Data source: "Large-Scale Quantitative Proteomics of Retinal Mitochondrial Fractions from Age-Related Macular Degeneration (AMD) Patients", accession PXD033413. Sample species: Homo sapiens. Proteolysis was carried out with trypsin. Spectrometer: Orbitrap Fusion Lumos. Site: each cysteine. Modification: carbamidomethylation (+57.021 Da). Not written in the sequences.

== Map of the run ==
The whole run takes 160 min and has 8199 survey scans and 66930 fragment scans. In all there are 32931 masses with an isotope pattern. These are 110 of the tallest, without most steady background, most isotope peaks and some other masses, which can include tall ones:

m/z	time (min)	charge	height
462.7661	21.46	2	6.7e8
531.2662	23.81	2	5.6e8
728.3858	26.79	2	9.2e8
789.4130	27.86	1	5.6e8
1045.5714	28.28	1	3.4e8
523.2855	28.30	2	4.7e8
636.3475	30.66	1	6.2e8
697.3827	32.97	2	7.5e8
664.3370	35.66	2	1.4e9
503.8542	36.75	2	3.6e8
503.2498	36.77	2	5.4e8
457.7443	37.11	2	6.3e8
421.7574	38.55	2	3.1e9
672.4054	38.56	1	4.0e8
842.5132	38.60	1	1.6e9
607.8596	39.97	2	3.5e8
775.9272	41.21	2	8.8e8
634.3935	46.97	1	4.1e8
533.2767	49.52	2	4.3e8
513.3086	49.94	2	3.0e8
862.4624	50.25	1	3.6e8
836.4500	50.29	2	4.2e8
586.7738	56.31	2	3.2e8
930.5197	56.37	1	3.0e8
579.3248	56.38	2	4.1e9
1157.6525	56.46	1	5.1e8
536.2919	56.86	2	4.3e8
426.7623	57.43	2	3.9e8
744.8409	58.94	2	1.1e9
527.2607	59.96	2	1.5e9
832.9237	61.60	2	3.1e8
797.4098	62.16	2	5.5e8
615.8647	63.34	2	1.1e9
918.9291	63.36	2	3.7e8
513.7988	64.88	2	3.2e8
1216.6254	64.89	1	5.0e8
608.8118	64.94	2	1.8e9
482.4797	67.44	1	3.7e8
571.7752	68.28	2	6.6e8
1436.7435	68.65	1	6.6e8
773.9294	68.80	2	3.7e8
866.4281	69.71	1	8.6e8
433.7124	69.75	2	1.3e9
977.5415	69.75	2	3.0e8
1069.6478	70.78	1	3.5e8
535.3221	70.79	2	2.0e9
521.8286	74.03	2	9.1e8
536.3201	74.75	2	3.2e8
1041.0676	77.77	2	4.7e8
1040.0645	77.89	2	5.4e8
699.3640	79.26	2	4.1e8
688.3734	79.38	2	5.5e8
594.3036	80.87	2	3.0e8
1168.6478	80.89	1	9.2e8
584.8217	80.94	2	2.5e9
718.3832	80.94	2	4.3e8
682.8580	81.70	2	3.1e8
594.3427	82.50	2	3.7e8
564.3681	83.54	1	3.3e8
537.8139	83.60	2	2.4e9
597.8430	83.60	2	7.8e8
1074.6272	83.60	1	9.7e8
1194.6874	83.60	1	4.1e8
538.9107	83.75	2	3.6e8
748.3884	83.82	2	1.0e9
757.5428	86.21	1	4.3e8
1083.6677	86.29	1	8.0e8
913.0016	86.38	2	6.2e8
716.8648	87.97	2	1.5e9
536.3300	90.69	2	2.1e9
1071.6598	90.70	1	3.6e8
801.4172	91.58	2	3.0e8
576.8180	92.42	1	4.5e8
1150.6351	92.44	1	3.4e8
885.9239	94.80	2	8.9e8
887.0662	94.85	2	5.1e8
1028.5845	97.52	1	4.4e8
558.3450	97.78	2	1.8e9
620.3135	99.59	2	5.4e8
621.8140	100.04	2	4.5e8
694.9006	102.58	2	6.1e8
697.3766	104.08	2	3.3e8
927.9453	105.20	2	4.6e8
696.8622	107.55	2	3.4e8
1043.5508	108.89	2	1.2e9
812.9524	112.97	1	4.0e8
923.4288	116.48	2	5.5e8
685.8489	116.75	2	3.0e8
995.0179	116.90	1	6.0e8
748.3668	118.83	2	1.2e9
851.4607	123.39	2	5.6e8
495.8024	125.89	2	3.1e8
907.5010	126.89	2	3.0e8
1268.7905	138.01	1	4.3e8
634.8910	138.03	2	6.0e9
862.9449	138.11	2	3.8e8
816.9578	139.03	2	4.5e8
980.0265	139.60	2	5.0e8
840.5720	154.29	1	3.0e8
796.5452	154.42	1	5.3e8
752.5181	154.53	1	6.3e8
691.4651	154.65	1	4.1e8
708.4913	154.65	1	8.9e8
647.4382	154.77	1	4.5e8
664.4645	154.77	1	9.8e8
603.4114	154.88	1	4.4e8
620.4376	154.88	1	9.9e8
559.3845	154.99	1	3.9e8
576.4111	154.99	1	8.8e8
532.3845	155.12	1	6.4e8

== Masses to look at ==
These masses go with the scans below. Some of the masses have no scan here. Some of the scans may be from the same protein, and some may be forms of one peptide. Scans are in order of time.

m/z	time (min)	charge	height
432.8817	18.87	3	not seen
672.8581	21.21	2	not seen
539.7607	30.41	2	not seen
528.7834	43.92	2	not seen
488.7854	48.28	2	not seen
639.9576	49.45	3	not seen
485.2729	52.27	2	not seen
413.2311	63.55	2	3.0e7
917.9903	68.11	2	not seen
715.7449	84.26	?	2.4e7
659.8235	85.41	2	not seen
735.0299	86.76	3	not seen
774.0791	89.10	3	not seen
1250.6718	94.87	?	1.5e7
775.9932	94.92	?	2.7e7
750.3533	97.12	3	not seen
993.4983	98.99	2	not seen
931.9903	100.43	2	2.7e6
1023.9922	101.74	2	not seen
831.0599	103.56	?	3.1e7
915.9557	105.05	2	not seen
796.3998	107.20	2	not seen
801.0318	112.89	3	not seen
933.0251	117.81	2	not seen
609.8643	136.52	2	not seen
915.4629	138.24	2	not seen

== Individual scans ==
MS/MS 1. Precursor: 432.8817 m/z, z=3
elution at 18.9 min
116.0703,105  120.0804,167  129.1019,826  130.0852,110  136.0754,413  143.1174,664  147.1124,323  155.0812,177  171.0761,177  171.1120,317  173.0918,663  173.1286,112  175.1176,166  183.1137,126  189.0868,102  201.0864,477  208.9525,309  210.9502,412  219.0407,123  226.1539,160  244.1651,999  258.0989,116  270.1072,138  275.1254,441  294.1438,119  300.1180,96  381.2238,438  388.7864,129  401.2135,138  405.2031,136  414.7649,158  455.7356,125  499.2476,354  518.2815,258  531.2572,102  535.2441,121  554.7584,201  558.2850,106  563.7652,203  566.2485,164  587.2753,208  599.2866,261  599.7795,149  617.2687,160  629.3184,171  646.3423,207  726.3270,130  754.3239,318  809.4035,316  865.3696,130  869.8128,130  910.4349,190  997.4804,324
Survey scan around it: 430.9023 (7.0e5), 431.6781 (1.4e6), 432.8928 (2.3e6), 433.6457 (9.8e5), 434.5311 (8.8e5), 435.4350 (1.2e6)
Hits:
#1 VAESTYQHHPK (99%)
Peak annotations: 147.1124: y1; 244.1651: y2; 381.2238: y3; 518.2815: y4; 646.3423: y5; 809.4035: y6; 405.2031: y6²⁺; 455.7356: y7²⁺; 997.4804: y8; 499.2476: y8²⁺; 563.7652: y9²⁺; 599.2866: y10²⁺; 171.1120: b2; 129.1019: y1-H2O; 130.0852: y1-NH3; 226.1539: y2-H2O; 629.3184: y5-NH3; 554.7584: y9-H2O²⁺; 143.1174: a2; 171.0761: internal-ST-H2O; 173.0918: internal-AE-CO; 189.0868: internal-ST; 201.0864: internal-AE; 275.1254: internal-HH; 566.2485: internal-YQHH; 136.0754: imm. Y

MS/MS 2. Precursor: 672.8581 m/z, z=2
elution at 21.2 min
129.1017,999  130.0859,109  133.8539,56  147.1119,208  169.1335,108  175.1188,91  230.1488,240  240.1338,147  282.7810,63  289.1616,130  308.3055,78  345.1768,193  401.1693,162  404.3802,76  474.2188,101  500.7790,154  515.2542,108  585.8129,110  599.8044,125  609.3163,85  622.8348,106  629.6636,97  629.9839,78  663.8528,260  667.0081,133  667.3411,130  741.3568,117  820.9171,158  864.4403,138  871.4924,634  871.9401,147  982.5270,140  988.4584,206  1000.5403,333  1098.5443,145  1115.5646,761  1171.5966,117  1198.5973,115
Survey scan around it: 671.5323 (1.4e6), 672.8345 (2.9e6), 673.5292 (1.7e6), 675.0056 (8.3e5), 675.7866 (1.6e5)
Hits:
#1 TKDEPQRETLK (90%)
Peak annotations: 147.1119: y1; 871.4924: y7; 1000.5403: y8; 500.7790: y8²⁺; 1115.5646: y9; 230.1488: b2; 345.1768: b3; 474.2188: b4; 1198.5973: b10; 599.8044: b10²⁺; 129.1017: y1-H2O; 130.0859: y1-NH3; 982.5270: y8-H2O; 1098.5443: y9-NH3; 663.8528: prec-H2O²⁺; 515.2542: internal-QRET

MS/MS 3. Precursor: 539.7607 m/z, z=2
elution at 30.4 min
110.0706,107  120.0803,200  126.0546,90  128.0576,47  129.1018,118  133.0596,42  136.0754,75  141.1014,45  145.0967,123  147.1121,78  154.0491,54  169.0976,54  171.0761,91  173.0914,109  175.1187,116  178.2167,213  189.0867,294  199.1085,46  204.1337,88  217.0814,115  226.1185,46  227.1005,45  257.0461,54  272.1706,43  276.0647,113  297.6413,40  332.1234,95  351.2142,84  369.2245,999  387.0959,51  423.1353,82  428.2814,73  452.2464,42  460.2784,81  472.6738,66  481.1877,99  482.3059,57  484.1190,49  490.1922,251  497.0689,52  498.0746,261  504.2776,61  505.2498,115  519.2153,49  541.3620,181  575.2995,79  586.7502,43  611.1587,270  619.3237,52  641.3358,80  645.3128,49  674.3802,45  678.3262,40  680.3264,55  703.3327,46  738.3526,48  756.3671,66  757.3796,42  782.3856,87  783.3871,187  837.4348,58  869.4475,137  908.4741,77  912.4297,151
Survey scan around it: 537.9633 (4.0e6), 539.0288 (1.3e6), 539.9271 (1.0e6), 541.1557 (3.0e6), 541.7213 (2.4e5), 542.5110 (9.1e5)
Hits: no peptide assigned

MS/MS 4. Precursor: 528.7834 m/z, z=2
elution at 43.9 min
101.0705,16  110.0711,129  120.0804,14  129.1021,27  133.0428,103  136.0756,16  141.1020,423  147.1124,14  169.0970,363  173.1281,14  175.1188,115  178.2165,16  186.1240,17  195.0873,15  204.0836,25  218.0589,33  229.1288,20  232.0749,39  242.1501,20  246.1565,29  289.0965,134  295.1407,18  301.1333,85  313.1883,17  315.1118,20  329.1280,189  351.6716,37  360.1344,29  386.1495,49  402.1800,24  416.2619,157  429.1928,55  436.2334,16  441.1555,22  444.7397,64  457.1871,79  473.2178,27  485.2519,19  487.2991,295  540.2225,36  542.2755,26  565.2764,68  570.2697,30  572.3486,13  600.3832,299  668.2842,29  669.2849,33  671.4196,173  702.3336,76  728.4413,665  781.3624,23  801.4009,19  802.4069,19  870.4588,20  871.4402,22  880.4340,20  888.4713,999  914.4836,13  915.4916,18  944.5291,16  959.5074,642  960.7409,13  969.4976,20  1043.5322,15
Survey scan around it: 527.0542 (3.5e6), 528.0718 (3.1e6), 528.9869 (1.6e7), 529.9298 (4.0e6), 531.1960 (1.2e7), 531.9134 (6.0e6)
Hits:
#1 PACGALAGLAR (99%)
Peak annotations: 175.1188: y1; 246.1565: y2; 416.2619: y4; 487.2991: y5; 600.3832: y6; 671.4196: y7; 728.4413: y8; 888.4713: y9; 444.7397: y9²⁺; 959.5074: y10; 169.0970: b2; 329.1280: b3; 386.1495: b4; 457.1871: b5; 570.2697: b6; 229.1288: y2-NH3; 871.4402: y9-NH3; 141.1020: a2; 301.1333: a3; 429.1928: a5; 542.2755: a6; 218.0589: internal-CG; 232.0749: internal-AC; 242.1501: internal-GAL; 289.0965: internal-ACG; 313.1883: internal-GALA; 360.1344: internal-ACGA; 402.1800: internal-CGAL; 133.0428: imm. C(cam)

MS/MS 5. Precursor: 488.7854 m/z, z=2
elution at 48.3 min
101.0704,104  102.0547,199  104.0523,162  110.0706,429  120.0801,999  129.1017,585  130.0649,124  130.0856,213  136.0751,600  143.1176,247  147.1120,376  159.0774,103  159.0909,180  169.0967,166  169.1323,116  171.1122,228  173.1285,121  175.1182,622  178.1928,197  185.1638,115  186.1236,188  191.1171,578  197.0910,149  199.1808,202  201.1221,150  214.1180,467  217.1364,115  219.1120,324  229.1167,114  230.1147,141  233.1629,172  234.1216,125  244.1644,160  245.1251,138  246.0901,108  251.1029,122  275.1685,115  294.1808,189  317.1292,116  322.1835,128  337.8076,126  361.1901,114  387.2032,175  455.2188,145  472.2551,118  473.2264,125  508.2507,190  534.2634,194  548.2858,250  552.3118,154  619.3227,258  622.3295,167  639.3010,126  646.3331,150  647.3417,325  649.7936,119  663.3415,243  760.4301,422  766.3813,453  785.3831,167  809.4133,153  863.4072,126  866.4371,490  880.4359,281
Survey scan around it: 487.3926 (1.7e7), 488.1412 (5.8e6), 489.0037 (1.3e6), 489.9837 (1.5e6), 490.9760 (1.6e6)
Hits: none found

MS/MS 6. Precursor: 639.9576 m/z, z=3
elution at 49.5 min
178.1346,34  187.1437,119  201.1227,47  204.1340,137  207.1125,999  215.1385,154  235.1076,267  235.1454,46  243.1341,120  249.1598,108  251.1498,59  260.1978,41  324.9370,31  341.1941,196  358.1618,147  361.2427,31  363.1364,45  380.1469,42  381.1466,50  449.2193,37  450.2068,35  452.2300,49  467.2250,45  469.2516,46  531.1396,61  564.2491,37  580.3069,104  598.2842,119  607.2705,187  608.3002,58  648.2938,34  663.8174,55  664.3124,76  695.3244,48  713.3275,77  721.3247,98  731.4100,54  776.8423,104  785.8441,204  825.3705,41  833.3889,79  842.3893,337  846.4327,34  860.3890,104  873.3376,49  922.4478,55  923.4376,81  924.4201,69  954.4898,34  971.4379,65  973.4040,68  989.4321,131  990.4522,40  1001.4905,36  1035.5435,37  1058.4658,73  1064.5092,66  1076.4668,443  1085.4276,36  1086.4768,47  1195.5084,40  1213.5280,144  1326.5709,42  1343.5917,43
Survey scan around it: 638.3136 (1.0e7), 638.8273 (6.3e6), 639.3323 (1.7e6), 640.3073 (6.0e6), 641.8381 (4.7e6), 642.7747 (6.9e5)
Hits:
#1 AYLEDLHSEFDEQHGK (99%)
Peak annotations: 204.1340: y2; 341.1941: y3; 469.2516: y4; 598.2842: y5; 713.3275: y6; 860.3890: y7; 989.4321: y8; 1076.4668: y9; 1213.5280: y10; 607.2705: y10²⁺; 663.8174: y11²⁺; 721.3247: y12²⁺; 785.8441: y13²⁺; 235.1076: b2; 1058.4658: b9; 452.2300: y4-NH3; 971.4379: y8-H2O; 1195.5084: y10-H2O; 776.8423: y13-H2O²⁺; 833.3889: y14-H2O²⁺; 207.1125: a2; 215.1385: internal-LE-CO; 243.1341: internal-LE; 251.1498: internal-LH; 358.1618: internal-LED; 467.2250: internal-LHSE

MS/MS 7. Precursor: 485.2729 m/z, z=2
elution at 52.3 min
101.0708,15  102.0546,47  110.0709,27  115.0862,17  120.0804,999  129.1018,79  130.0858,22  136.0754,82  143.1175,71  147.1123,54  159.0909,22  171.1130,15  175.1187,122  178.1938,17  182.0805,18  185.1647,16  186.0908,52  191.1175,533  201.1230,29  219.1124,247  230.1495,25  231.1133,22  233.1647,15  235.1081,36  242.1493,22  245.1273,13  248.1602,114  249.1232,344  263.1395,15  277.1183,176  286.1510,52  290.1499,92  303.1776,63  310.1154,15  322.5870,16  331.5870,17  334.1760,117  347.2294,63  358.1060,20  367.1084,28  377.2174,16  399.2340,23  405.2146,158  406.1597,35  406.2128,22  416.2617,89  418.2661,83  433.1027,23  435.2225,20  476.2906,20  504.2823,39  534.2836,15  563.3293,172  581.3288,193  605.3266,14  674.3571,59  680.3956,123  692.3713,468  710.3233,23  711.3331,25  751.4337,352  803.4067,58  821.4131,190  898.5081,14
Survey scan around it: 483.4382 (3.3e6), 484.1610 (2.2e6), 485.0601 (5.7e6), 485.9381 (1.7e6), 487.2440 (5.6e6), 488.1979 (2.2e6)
Hits:
#1 AFAVYAVTK (99%)
Peak annotations: 147.1123: y1; 248.1602: y2; 347.2294: y3; 418.2661: y4; 581.3288: y5; 680.3956: y6; 751.4337: y7; 898.5081: y8; 219.1124: b2; 290.1499: b3; 129.1018: y1-H2O; 130.0858: y1-NH3; 230.1495: y2-H2O; 201.1230: y4-NH3²⁺; 191.1175: a2; 143.1175: internal-AV-CO; 171.1130: internal-AV; 235.1081: internal-YA; 263.1395: internal-VY; 334.1760: internal-AVY; 405.2146: internal-AVYA; 435.2225: internal-YAVT; 120.0804: imm. F; 136.0754: imm. Y
Probable second peptide in the scan: FEEFLQR, 2+, precursor 484.74. Ions: 175.1187: y1; 277.1183: b2; 303.1776: y2; 406.1597: b3; 416.2617: y3; 563.3293: y4; 692.3713: y5; 821.4131: y6

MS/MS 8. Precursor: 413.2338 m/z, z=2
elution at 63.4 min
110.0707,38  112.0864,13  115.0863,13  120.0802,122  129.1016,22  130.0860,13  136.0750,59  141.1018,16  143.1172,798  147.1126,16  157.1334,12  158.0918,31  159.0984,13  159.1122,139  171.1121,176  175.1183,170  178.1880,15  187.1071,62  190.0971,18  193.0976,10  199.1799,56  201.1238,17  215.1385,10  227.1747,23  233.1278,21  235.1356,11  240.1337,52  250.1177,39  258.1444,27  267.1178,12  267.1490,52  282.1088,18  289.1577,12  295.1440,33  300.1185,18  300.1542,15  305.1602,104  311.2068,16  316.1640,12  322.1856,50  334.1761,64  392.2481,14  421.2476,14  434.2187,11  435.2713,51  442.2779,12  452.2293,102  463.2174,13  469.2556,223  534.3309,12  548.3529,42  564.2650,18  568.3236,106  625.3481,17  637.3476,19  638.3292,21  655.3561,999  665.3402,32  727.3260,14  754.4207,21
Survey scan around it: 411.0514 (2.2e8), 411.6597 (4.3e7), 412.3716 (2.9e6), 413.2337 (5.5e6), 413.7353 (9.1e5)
Hits:
#1 AVSVFFR (99%)
Peak annotations: 175.1183: y1; 322.1856: y2; 469.2556: y3; 568.3236: y4; 655.3561: y5; 754.4207: y6; 171.1121: b2; 258.1444: b3; 158.0918: y1-NH3; 305.1602: y2-NH3; 452.2293: y3-NH3; 637.3476: y5-H2O; 638.3292: y5-NH3; 240.1337: b3-H2O; 143.1172: a2; 159.1122: internal-VS-CO; 187.1071: internal-VS; 267.1490: internal-FF-CO; 295.1440: internal-FF; 316.1640: internal-SVF-H2O; 334.1761: internal-SVF; 112.0864: imm. R-NH3; 120.0802: imm. F

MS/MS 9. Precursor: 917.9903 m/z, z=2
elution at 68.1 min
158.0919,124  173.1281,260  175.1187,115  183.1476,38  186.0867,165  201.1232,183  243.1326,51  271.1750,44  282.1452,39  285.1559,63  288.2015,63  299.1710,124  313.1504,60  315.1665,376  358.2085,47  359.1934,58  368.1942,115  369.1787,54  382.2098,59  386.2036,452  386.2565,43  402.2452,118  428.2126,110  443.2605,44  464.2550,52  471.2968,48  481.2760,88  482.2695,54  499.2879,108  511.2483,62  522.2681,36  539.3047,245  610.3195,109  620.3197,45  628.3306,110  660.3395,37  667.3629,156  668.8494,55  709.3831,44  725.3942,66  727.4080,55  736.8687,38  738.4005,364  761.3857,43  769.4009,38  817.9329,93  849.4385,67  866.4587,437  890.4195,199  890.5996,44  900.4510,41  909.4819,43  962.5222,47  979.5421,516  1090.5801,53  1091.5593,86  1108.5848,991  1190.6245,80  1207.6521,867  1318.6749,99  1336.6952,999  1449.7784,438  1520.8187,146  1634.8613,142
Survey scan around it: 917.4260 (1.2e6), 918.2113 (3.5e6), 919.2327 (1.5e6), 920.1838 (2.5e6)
Hits:
#1 TVNALEVELQAQHNLR (99%)
Peak annotations: 175.1187: y1; 288.2015: y2; 402.2452: y3; 539.3047: y4; 667.3629: y5; 738.4005: y6; 866.4587: y7; 979.5421: y8; 1108.5848: y9; 1207.6521: y10; 1336.6952: y11; 668.8494: y11²⁺; 1449.7784: y12; 725.3942: y12²⁺; 1520.8187: y13; 1634.8613: y14; 817.9329: y14²⁺; 201.1232: b2; 315.1665: b3; 386.2036: b4; 499.2879: b5; 628.3306: b6; 158.0919: y1-NH3; 271.1750: y2-NH3; 849.4385: y7-NH3; 962.5222: y8-NH3; 1090.5801: y9-H2O; 1091.5593: y9-NH3; 1190.6245: y10-NH3; 1318.6749: y11-H2O; 660.3395: y11-NH3²⁺; 368.1942: b4-H2O; 369.1787: b4-NH3; 481.2760: b5-H2O; 610.3195: b6-H2O; 709.3831: b7-H2O; 173.1281: a2; 358.2085: a4; 909.4819: prec-NH3²⁺; 186.0867: internal-NA; 243.1326: internal-LE; 285.1559: internal-VNA; 299.1710: internal-NAL; 428.2126: internal-NALE

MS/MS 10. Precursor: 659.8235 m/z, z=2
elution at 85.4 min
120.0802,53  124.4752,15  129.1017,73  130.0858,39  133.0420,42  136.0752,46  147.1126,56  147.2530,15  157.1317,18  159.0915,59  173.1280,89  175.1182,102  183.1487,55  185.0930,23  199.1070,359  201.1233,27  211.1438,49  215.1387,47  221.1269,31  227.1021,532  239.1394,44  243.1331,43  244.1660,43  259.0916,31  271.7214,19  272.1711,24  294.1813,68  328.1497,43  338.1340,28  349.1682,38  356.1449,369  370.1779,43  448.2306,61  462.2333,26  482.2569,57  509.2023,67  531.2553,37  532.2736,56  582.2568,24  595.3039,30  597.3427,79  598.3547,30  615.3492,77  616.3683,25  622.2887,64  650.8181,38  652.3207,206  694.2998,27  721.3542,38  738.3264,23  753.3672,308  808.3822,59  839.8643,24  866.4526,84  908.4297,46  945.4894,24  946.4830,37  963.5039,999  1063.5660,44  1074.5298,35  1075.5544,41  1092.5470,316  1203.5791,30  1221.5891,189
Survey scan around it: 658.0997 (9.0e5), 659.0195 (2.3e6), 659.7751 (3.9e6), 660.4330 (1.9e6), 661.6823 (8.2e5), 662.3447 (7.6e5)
Hits:
#1 PEEPLTGFSWR (99%)
Peak annotations: 175.1182: y1; 448.2306: y3; 595.3039: y4; 652.3207: y5; 753.3672: y6; 866.4526: y7; 963.5039: y8; 482.2569: y8²⁺; 1092.5470: y9; 1221.5891: y10; 227.1021: b2; 356.1449: b3; 945.4894: y8-H2O; 946.4830: y8-NH3; 1074.5298: y9-H2O; 1203.5791: y10-H2O; 338.1340: b3-H2O; 199.1070: a2; 328.1497: a3; 650.8181: prec-H2O²⁺; 183.1487: internal-PL-CO; 211.1438: internal-PL; 215.1387: internal-LT; 259.0916: internal-EE; 120.0802: imm. F; 159.0915: imm. W

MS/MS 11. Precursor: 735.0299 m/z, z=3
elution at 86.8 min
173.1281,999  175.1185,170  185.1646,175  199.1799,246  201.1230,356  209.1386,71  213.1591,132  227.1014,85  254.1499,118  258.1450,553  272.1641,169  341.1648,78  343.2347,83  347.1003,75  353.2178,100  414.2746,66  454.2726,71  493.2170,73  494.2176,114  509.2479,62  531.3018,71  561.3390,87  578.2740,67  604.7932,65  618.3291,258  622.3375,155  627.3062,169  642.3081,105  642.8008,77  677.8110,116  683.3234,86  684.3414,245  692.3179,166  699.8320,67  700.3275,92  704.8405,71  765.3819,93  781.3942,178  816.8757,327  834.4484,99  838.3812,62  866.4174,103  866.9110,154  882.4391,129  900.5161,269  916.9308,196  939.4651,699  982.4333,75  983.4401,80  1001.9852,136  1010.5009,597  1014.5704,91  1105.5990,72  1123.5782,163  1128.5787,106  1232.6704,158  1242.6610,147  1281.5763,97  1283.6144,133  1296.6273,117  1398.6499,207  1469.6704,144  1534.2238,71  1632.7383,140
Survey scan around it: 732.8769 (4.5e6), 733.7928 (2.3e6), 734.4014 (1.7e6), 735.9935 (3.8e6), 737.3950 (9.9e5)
Hits:
#1 SLGLTVYADCLAGTYSGGNKR (99%)
Peak annotations: 175.1185: y1; 531.3018: y5; 618.3291: y6; 781.3942: y7; 882.4391: y8; 939.4651: y9; 1010.5009: y10; 1123.5782: y11; 1283.6144: y12; 642.3081: y12²⁺; 1398.6499: y13; 699.8320: y13²⁺; 1469.6704: y14; 1632.7383: y15; 816.8757: y15²⁺; 866.4174: y16²⁺; 916.9308: y17²⁺; 1001.9852: y19²⁺; 201.1230: b2; 258.1450: b3; 353.2178: b4-H2O; 173.1281: a2; 347.1003: internal-ADC; 700.3275: y13²⁺ M+1

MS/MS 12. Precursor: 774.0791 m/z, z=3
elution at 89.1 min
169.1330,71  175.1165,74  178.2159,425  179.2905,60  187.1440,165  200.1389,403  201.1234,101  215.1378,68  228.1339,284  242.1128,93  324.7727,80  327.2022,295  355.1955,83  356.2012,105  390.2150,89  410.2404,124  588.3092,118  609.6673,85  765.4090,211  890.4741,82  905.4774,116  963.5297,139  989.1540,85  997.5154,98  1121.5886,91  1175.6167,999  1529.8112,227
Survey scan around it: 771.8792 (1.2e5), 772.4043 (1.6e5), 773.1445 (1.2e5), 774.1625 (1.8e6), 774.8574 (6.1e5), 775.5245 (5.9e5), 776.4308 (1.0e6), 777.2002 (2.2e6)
Hits:
#1 NLVTISYPSGIPDGQLQAYRK (90%)
Peak annotations: 963.5297: y8; 1175.6167: y10; 588.3092: y10²⁺; 1529.8112: y14; 765.4090: y14²⁺; 997.5154: y18²⁺; 228.1339: b2; 327.2022: b3; 410.2404: b4-H2O; 200.1389: a2; 187.1440: internal-TI-CO; 201.1234: internal-VT; 215.1378: internal-TI; 242.1128: internal-PSG; 355.1955: internal-PSGI

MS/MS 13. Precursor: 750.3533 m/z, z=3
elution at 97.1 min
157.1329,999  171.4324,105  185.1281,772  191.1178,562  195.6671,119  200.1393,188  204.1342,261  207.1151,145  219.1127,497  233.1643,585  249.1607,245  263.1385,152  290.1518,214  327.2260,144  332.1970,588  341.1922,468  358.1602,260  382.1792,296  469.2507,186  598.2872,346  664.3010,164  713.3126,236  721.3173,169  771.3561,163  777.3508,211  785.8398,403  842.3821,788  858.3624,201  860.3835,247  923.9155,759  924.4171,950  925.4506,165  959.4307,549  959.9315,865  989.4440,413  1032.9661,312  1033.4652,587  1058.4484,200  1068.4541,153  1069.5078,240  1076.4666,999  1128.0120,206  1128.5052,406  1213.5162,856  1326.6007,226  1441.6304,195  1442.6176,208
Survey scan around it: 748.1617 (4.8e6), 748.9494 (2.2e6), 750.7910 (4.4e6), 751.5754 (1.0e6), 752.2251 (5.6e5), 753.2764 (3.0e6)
Against scan 6, the neutral mass is about 331.19 Da heavier. Shared peaks include that scan's y5, y6, y7, y8, y9, y10, y12²⁺ and y13²⁺.
Hits:
#1 LAFAYLEDLHSEFDEQHGK (99%)
Peak annotations: 204.1342: y2; 341.1922: y3; 469.2507: y4; 598.2872: y5; 713.3126: y6; 860.3835: y7; 989.4440: y8; 1076.4666: y9; 1213.5162: y10; 1326.6007: y11; 1441.6304: y12; 721.3173: y12²⁺; 785.8398: y13²⁺; 842.3821: y14²⁺; 923.9155: y15²⁺; 959.4307: y16²⁺; 1032.9661: y17²⁺; 185.1281: b2; 332.1970: b3; 1058.4484: y9-H2O; 157.1329: a2; 191.1178: internal-AF-CO; 219.1127: internal-AF; 290.1518: internal-AFA; 358.1602: internal-LED; 924.4171: y15²⁺ M+1; 959.9315: y16²⁺ M+1; 1033.4652: y17²⁺ M+1

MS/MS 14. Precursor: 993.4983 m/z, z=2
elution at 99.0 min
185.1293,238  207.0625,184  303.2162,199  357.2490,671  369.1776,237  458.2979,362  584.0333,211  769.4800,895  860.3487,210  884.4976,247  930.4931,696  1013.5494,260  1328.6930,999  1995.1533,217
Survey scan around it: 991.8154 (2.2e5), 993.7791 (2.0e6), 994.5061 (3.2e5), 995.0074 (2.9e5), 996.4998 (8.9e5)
Hits:
#1 ALSDDGVSDLEDPTLTPLK (90%)
Peak annotations: 357.2490: y3; 458.2979: y4; 769.4800: y7; 884.4976: y8; 1013.5494: y9; 1328.6930: y12; 185.1293: b2; 369.1776: b4-H2O

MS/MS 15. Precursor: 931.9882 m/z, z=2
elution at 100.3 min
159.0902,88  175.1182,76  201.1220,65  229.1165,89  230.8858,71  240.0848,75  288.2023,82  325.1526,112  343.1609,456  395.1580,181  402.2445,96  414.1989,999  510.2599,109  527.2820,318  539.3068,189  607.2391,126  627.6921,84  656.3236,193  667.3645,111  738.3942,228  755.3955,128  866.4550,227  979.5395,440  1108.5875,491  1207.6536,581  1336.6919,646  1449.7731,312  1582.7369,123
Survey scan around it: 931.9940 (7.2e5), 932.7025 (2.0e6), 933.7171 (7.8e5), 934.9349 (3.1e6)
Relative to scan 9, this peptide measures about 28.00 Da heavier. Recurring here: scan 9's y5, y6, y7, y8, y9, y10, y11 and y12. Moved by the same mass: scan 9's b2 to 229.1165, b3 to 343.1609, b4 to 414.1989, b5 to 527.2820, b6 to 656.3236.
Hits:
#1 (fo)-TVNALEVELQAQHNLR (85%)
#2 another sequence or form (15%)
Peak annotations: 175.1182: y1; 288.2023: y2; 402.2445: y3; 539.3068: y4; 667.3645: y5; 738.3942: y6; 866.4550: y7; 979.5395: y8; 1108.5875: y9; 1207.6536: y10; 1336.6919: y11; 1449.7731: y12; 229.1165: b2; 343.1609: b3; 414.1989: b4; 527.2820: b5; 656.3236: b6; 755.3955: b7; 325.1526: b3-H2O; 510.2599: b5-NH3; 201.1220: a2

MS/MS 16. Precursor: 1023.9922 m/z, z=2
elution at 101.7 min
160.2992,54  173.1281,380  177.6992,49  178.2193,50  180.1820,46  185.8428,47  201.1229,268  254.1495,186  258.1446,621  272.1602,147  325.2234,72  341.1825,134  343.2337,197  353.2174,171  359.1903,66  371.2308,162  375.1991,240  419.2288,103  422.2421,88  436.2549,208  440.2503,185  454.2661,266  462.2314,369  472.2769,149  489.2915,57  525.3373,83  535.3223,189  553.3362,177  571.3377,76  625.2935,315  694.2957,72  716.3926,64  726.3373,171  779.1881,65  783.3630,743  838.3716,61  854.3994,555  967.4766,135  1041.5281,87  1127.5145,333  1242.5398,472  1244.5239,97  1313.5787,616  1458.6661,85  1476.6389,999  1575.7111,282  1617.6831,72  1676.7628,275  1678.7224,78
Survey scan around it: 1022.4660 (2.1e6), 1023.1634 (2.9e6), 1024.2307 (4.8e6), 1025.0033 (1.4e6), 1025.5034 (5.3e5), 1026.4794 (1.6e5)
Relative to scan 11, the neutral mass is about 156.10 Da lighter. The peaks in common include scan 11's b2 and b3. Shifted by that mass: that scan's y5 to 375.1991 (y4 here), y6 to 462.2314 (y5 here), y7 to 625.2935 (y6 here), y8 to 726.3373 (y7 here), y9 to 783.3630 (y8 here).
Hits:
#1 SLGLTVYADCLAGTYSGGNK (99%)
Peak annotations: 375.1991: y4; 462.2314: y5; 625.2935: y6; 726.3373: y7; 783.3630: y8; 854.3994: y9; 967.4766: y10; 1127.5145: y11; 1242.5398: y12; 1313.5787: y13; 1476.6389: y14; 1575.7111: y15; 1676.7628: y16; 201.1229: b2; 258.1446: b3; 371.2308: b4; 472.2769: b5; 353.2174: b4-H2O; 454.2661: b5-H2O; 553.3362: b6-H2O; 716.3926: b7-H2O; 173.1281: a2; 343.2337: a4; 254.1495: internal-GLT-H2O; 272.1602: internal-GLT

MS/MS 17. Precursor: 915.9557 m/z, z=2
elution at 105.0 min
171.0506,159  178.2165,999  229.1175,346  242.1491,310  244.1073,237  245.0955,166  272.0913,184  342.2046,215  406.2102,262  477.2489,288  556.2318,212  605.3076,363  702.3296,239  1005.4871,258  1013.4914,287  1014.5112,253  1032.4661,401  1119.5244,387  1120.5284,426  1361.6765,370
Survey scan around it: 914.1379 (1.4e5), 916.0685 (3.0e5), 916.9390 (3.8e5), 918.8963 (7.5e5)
Hits:
#1 LDLQEINN(deam)WVQAQMK (90%)
Peak annotations: 406.2102: y3; 477.2489: y4; 605.3076: y5; 1005.4871: y8; 1119.5244: y9; 1361.6765: y11; 229.1175: b2; 342.2046: b3; 1120.5284: y9 M+1

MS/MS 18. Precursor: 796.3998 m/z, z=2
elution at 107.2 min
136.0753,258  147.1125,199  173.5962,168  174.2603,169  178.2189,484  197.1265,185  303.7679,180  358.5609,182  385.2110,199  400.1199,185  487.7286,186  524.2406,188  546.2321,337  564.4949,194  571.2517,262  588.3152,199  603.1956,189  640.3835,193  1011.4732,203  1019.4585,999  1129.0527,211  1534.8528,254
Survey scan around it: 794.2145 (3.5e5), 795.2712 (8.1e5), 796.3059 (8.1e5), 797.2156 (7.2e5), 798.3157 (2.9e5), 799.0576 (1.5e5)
Hits: unassigned

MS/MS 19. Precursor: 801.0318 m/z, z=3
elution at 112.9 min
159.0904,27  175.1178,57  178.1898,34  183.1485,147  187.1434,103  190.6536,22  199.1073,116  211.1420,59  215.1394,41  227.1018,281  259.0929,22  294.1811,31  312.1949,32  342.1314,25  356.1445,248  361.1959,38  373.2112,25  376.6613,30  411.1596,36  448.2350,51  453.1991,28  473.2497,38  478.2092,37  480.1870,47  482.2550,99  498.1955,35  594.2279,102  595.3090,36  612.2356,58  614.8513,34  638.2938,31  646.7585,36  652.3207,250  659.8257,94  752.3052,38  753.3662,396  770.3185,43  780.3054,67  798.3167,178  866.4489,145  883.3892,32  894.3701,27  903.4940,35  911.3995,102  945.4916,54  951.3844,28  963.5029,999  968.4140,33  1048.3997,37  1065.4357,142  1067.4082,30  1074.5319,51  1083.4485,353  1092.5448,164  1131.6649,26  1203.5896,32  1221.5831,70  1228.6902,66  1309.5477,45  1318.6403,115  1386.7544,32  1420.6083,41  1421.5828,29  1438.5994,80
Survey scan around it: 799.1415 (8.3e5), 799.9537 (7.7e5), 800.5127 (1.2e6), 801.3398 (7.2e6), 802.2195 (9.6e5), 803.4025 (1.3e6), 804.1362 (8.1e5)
Relative to scan 10, the neutral mass is about 1082.44 Da heavier. Shared peaks include that scan's y4, y5, y6, y7, y8, y8²⁺, y9 and y10. Moved by the same mass: that scan's b2 to 1309.5477 (b12 here), b3 to 1438.5994 (b13 here).
Hits:
#1 ESGHSNWLGDPEEPLTGFSWR (99%)
Peak annotations: 175.1178: y1; 361.1959: y2; 448.2350: y3; 595.3090: y4; 652.3207: y5; 753.3662: y6; 866.4489: y7; 963.5029: y8; 482.2550: y8²⁺; 1092.5448: y9; 1221.5831: y10; 1318.6403: y11; 659.8257: y11²⁺; 411.1596: b4; 498.1955: b5; 612.2356: b6; 798.3167: b7; 911.3995: b8; 968.4140: b9; 1083.4485: b10; 1309.5477: b12; 1438.5994: b13; 945.4916: y8-H2O; 473.2497: y8-H2O²⁺; 1074.5319: y9-H2O; 1203.5896: y10-H2O; 480.1870: b5-H2O; 594.2279: b6-H2O; 780.3054: b7-H2O; 894.3701: b8-NH3; 951.3844: b9-NH3; 1065.4357: b10-H2O; 646.7585: b12-NH3²⁺; 1421.5828: b13-NH3; 770.3185: a7; 183.1485: internal-PL-CO; 187.1434: internal-LT-CO; 199.1073: internal-PE-CO; 211.1420: internal-PL; 215.1394: internal-LT; 227.1018: internal-PE; 259.0929: internal-EE; 342.1314: internal-DPE; 356.1445: internal-PEE; 453.1991: internal-PEEP; 478.2092: internal-GFSW; 159.0904: imm. W

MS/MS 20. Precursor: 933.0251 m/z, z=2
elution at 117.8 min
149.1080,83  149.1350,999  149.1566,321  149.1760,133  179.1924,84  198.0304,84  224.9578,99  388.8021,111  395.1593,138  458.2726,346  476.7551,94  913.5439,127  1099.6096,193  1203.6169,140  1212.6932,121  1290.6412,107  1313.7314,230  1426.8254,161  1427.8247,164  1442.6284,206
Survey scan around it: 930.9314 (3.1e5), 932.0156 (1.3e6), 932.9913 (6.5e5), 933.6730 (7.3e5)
Hits:
#1 GGPNIITLADIVKDPVSR (90%)
Peak annotations: 458.2726: y4; 913.5439: y8; 1099.6096: y10; 1212.6932: y11; 1313.7314: y12; 1426.8254: y13; 1427.8247: y13 M+1

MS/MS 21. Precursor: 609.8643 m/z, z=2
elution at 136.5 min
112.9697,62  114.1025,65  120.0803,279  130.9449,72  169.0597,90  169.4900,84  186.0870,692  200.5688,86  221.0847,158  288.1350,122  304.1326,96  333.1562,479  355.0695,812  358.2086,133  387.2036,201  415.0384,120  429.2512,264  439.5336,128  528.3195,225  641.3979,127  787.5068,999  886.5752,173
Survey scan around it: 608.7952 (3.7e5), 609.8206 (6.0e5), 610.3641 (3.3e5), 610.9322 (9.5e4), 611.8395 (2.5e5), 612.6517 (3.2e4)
Hits:
#1 ANFVPFIAVLK (90%)
Peak annotations: 787.5068: y7; 886.5752: y8; 186.0870: b2; 333.1562: b3; 169.0597: b2-NH3; 429.2512: internal-PFIA; 528.3195: internal-PFIAV; 641.3979: internal-PFIAVL; 120.0803: imm. F

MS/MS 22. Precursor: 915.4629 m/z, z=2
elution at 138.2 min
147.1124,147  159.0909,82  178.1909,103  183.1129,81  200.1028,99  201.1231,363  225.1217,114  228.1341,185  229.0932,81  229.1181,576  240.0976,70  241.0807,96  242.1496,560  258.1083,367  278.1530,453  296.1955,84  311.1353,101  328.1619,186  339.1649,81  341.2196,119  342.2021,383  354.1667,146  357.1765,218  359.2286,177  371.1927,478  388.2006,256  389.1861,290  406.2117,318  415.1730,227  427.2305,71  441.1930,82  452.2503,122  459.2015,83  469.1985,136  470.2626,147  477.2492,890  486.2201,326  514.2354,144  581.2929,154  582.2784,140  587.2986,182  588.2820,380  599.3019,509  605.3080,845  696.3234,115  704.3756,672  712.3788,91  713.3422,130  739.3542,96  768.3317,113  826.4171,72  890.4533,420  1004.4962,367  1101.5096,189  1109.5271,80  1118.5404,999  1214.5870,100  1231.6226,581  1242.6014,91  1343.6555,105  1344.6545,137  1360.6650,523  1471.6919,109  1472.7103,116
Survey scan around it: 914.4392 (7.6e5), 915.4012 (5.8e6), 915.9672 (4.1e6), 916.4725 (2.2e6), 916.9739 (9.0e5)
Against scan 17, this peptide measures about 0.99 Da lighter. Recurring here: scan 17's b2, b3, y3, y4 and y5. Moved by the same mass: that scan's y8 to 1004.4962, y9 to 1118.5404, y11 to 1360.6650.
Hits:
#1 LDLQEINNWVQAQMK (99%)
Peak annotations: 147.1124: y1; 278.1530: y2; 406.2117: y3; 477.2492: y4; 605.3080: y5; 704.3756: y6; 890.4533: y7; 1004.4962: y8; 1118.5404: y9; 1231.6226: y10; 1360.6650: y11; 229.1181: b2; 342.2021: b3; 470.2626: b4; 599.3019: b5; 388.2006: y3-H2O; 389.1861: y3-NH3; 588.2820: y5-NH3; 1101.5096: y9-NH3; 1214.5870: y10-NH3; 1471.6919: y12-NH3; 452.2503: b4-H2O; 581.2929: b5-H2O; 582.2784: b5-NH3; 1109.5271: b9-NH3; 201.1231: a2; 200.1028: internal-QA; 228.1341: internal-IN; 229.0932: internal-NN; 240.0976: internal-QE-H2O; 242.1496: internal-LQ; 258.1083: internal-QE; 328.1619: internal-QAQ; 357.1765: internal-DLQ; 371.1927: internal-LQE; 415.1730: internal-NNW; 427.2305: internal-VQAQ; 459.2015: internal-QAQM; 486.2201: internal-DLQE; 159.0909: imm. W

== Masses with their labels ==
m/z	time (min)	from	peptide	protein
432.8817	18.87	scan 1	VAESTYQHHPK	PCDH18
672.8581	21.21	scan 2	TKDEPQRETLK	CD9
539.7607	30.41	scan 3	not assigned	-
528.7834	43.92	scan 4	PACGALAGLAR	SLC16A8
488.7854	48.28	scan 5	not assigned	-
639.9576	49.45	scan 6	AYLEDLHSEFDEQHGK	SEC22B
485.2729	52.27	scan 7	AFAVYAVTK	SLC16A8
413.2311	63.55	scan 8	AVSVFFR	SLC16A8
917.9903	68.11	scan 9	TVNALEVELQAQHNLR	-
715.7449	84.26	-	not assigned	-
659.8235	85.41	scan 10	PEEPLTGFSWR	ATL3
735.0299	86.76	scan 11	SLGLTVYADCLAGTYSGGNKR	ABCA4
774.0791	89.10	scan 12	NLVTISYPSGIPDGQLQAYRK	UFSP2
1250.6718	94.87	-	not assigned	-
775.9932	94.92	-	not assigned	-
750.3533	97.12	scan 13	LAFAYLEDLHSEFDEQHGK	SEC22B
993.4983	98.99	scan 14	ALSDDGVSDLEDPTLTPLK	GSDME
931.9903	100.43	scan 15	(fo)-TVNALEVELQAQHNLR	-
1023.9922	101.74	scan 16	SLGLTVYADCLAGTYSGGNK	ABCA4
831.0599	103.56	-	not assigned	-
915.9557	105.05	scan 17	LDLQEINN(deam)WVQAQMK	SERPINF1
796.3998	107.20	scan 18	not assigned	-
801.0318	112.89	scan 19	ESGHSNWLGDPEEPLTGFSWR	ATL3
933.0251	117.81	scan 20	GGPNIITLADIVKDPVSR	CSNK2A1 (or a close relative)
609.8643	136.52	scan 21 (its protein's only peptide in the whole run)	ANFVPFIAVLK	AFG1L (rests on one peptide)
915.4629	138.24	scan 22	LDLQEINNWVQAQMK	SERPINF1

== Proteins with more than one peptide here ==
- Scans 4, 7 and 8: 3 peptides of Monocarboxylate transporter 3 (SLC16A8, O95907). These scans cover residues 38-44, 252-260 and 304-314 of its 504 residues.
- Scans 6 and 13: 2 peptides of Vesicle-trafficking protein SEC22b (SEC22B, O75396). These scans cover residues 83-101 of its 215 residues.
- Scans 10 and 19: 2 peptides of Atlastin-3 (ATL3, Q6DD88). These scans cover residues 89-109 of its 541 residues.
- Scans 11 and 16: 2 peptides of Retinal-specific phospholipid-transporting ATPase ABCA4 (ABCA4, P78363). These scans cover residues 2057-2077 of its 2273 residues.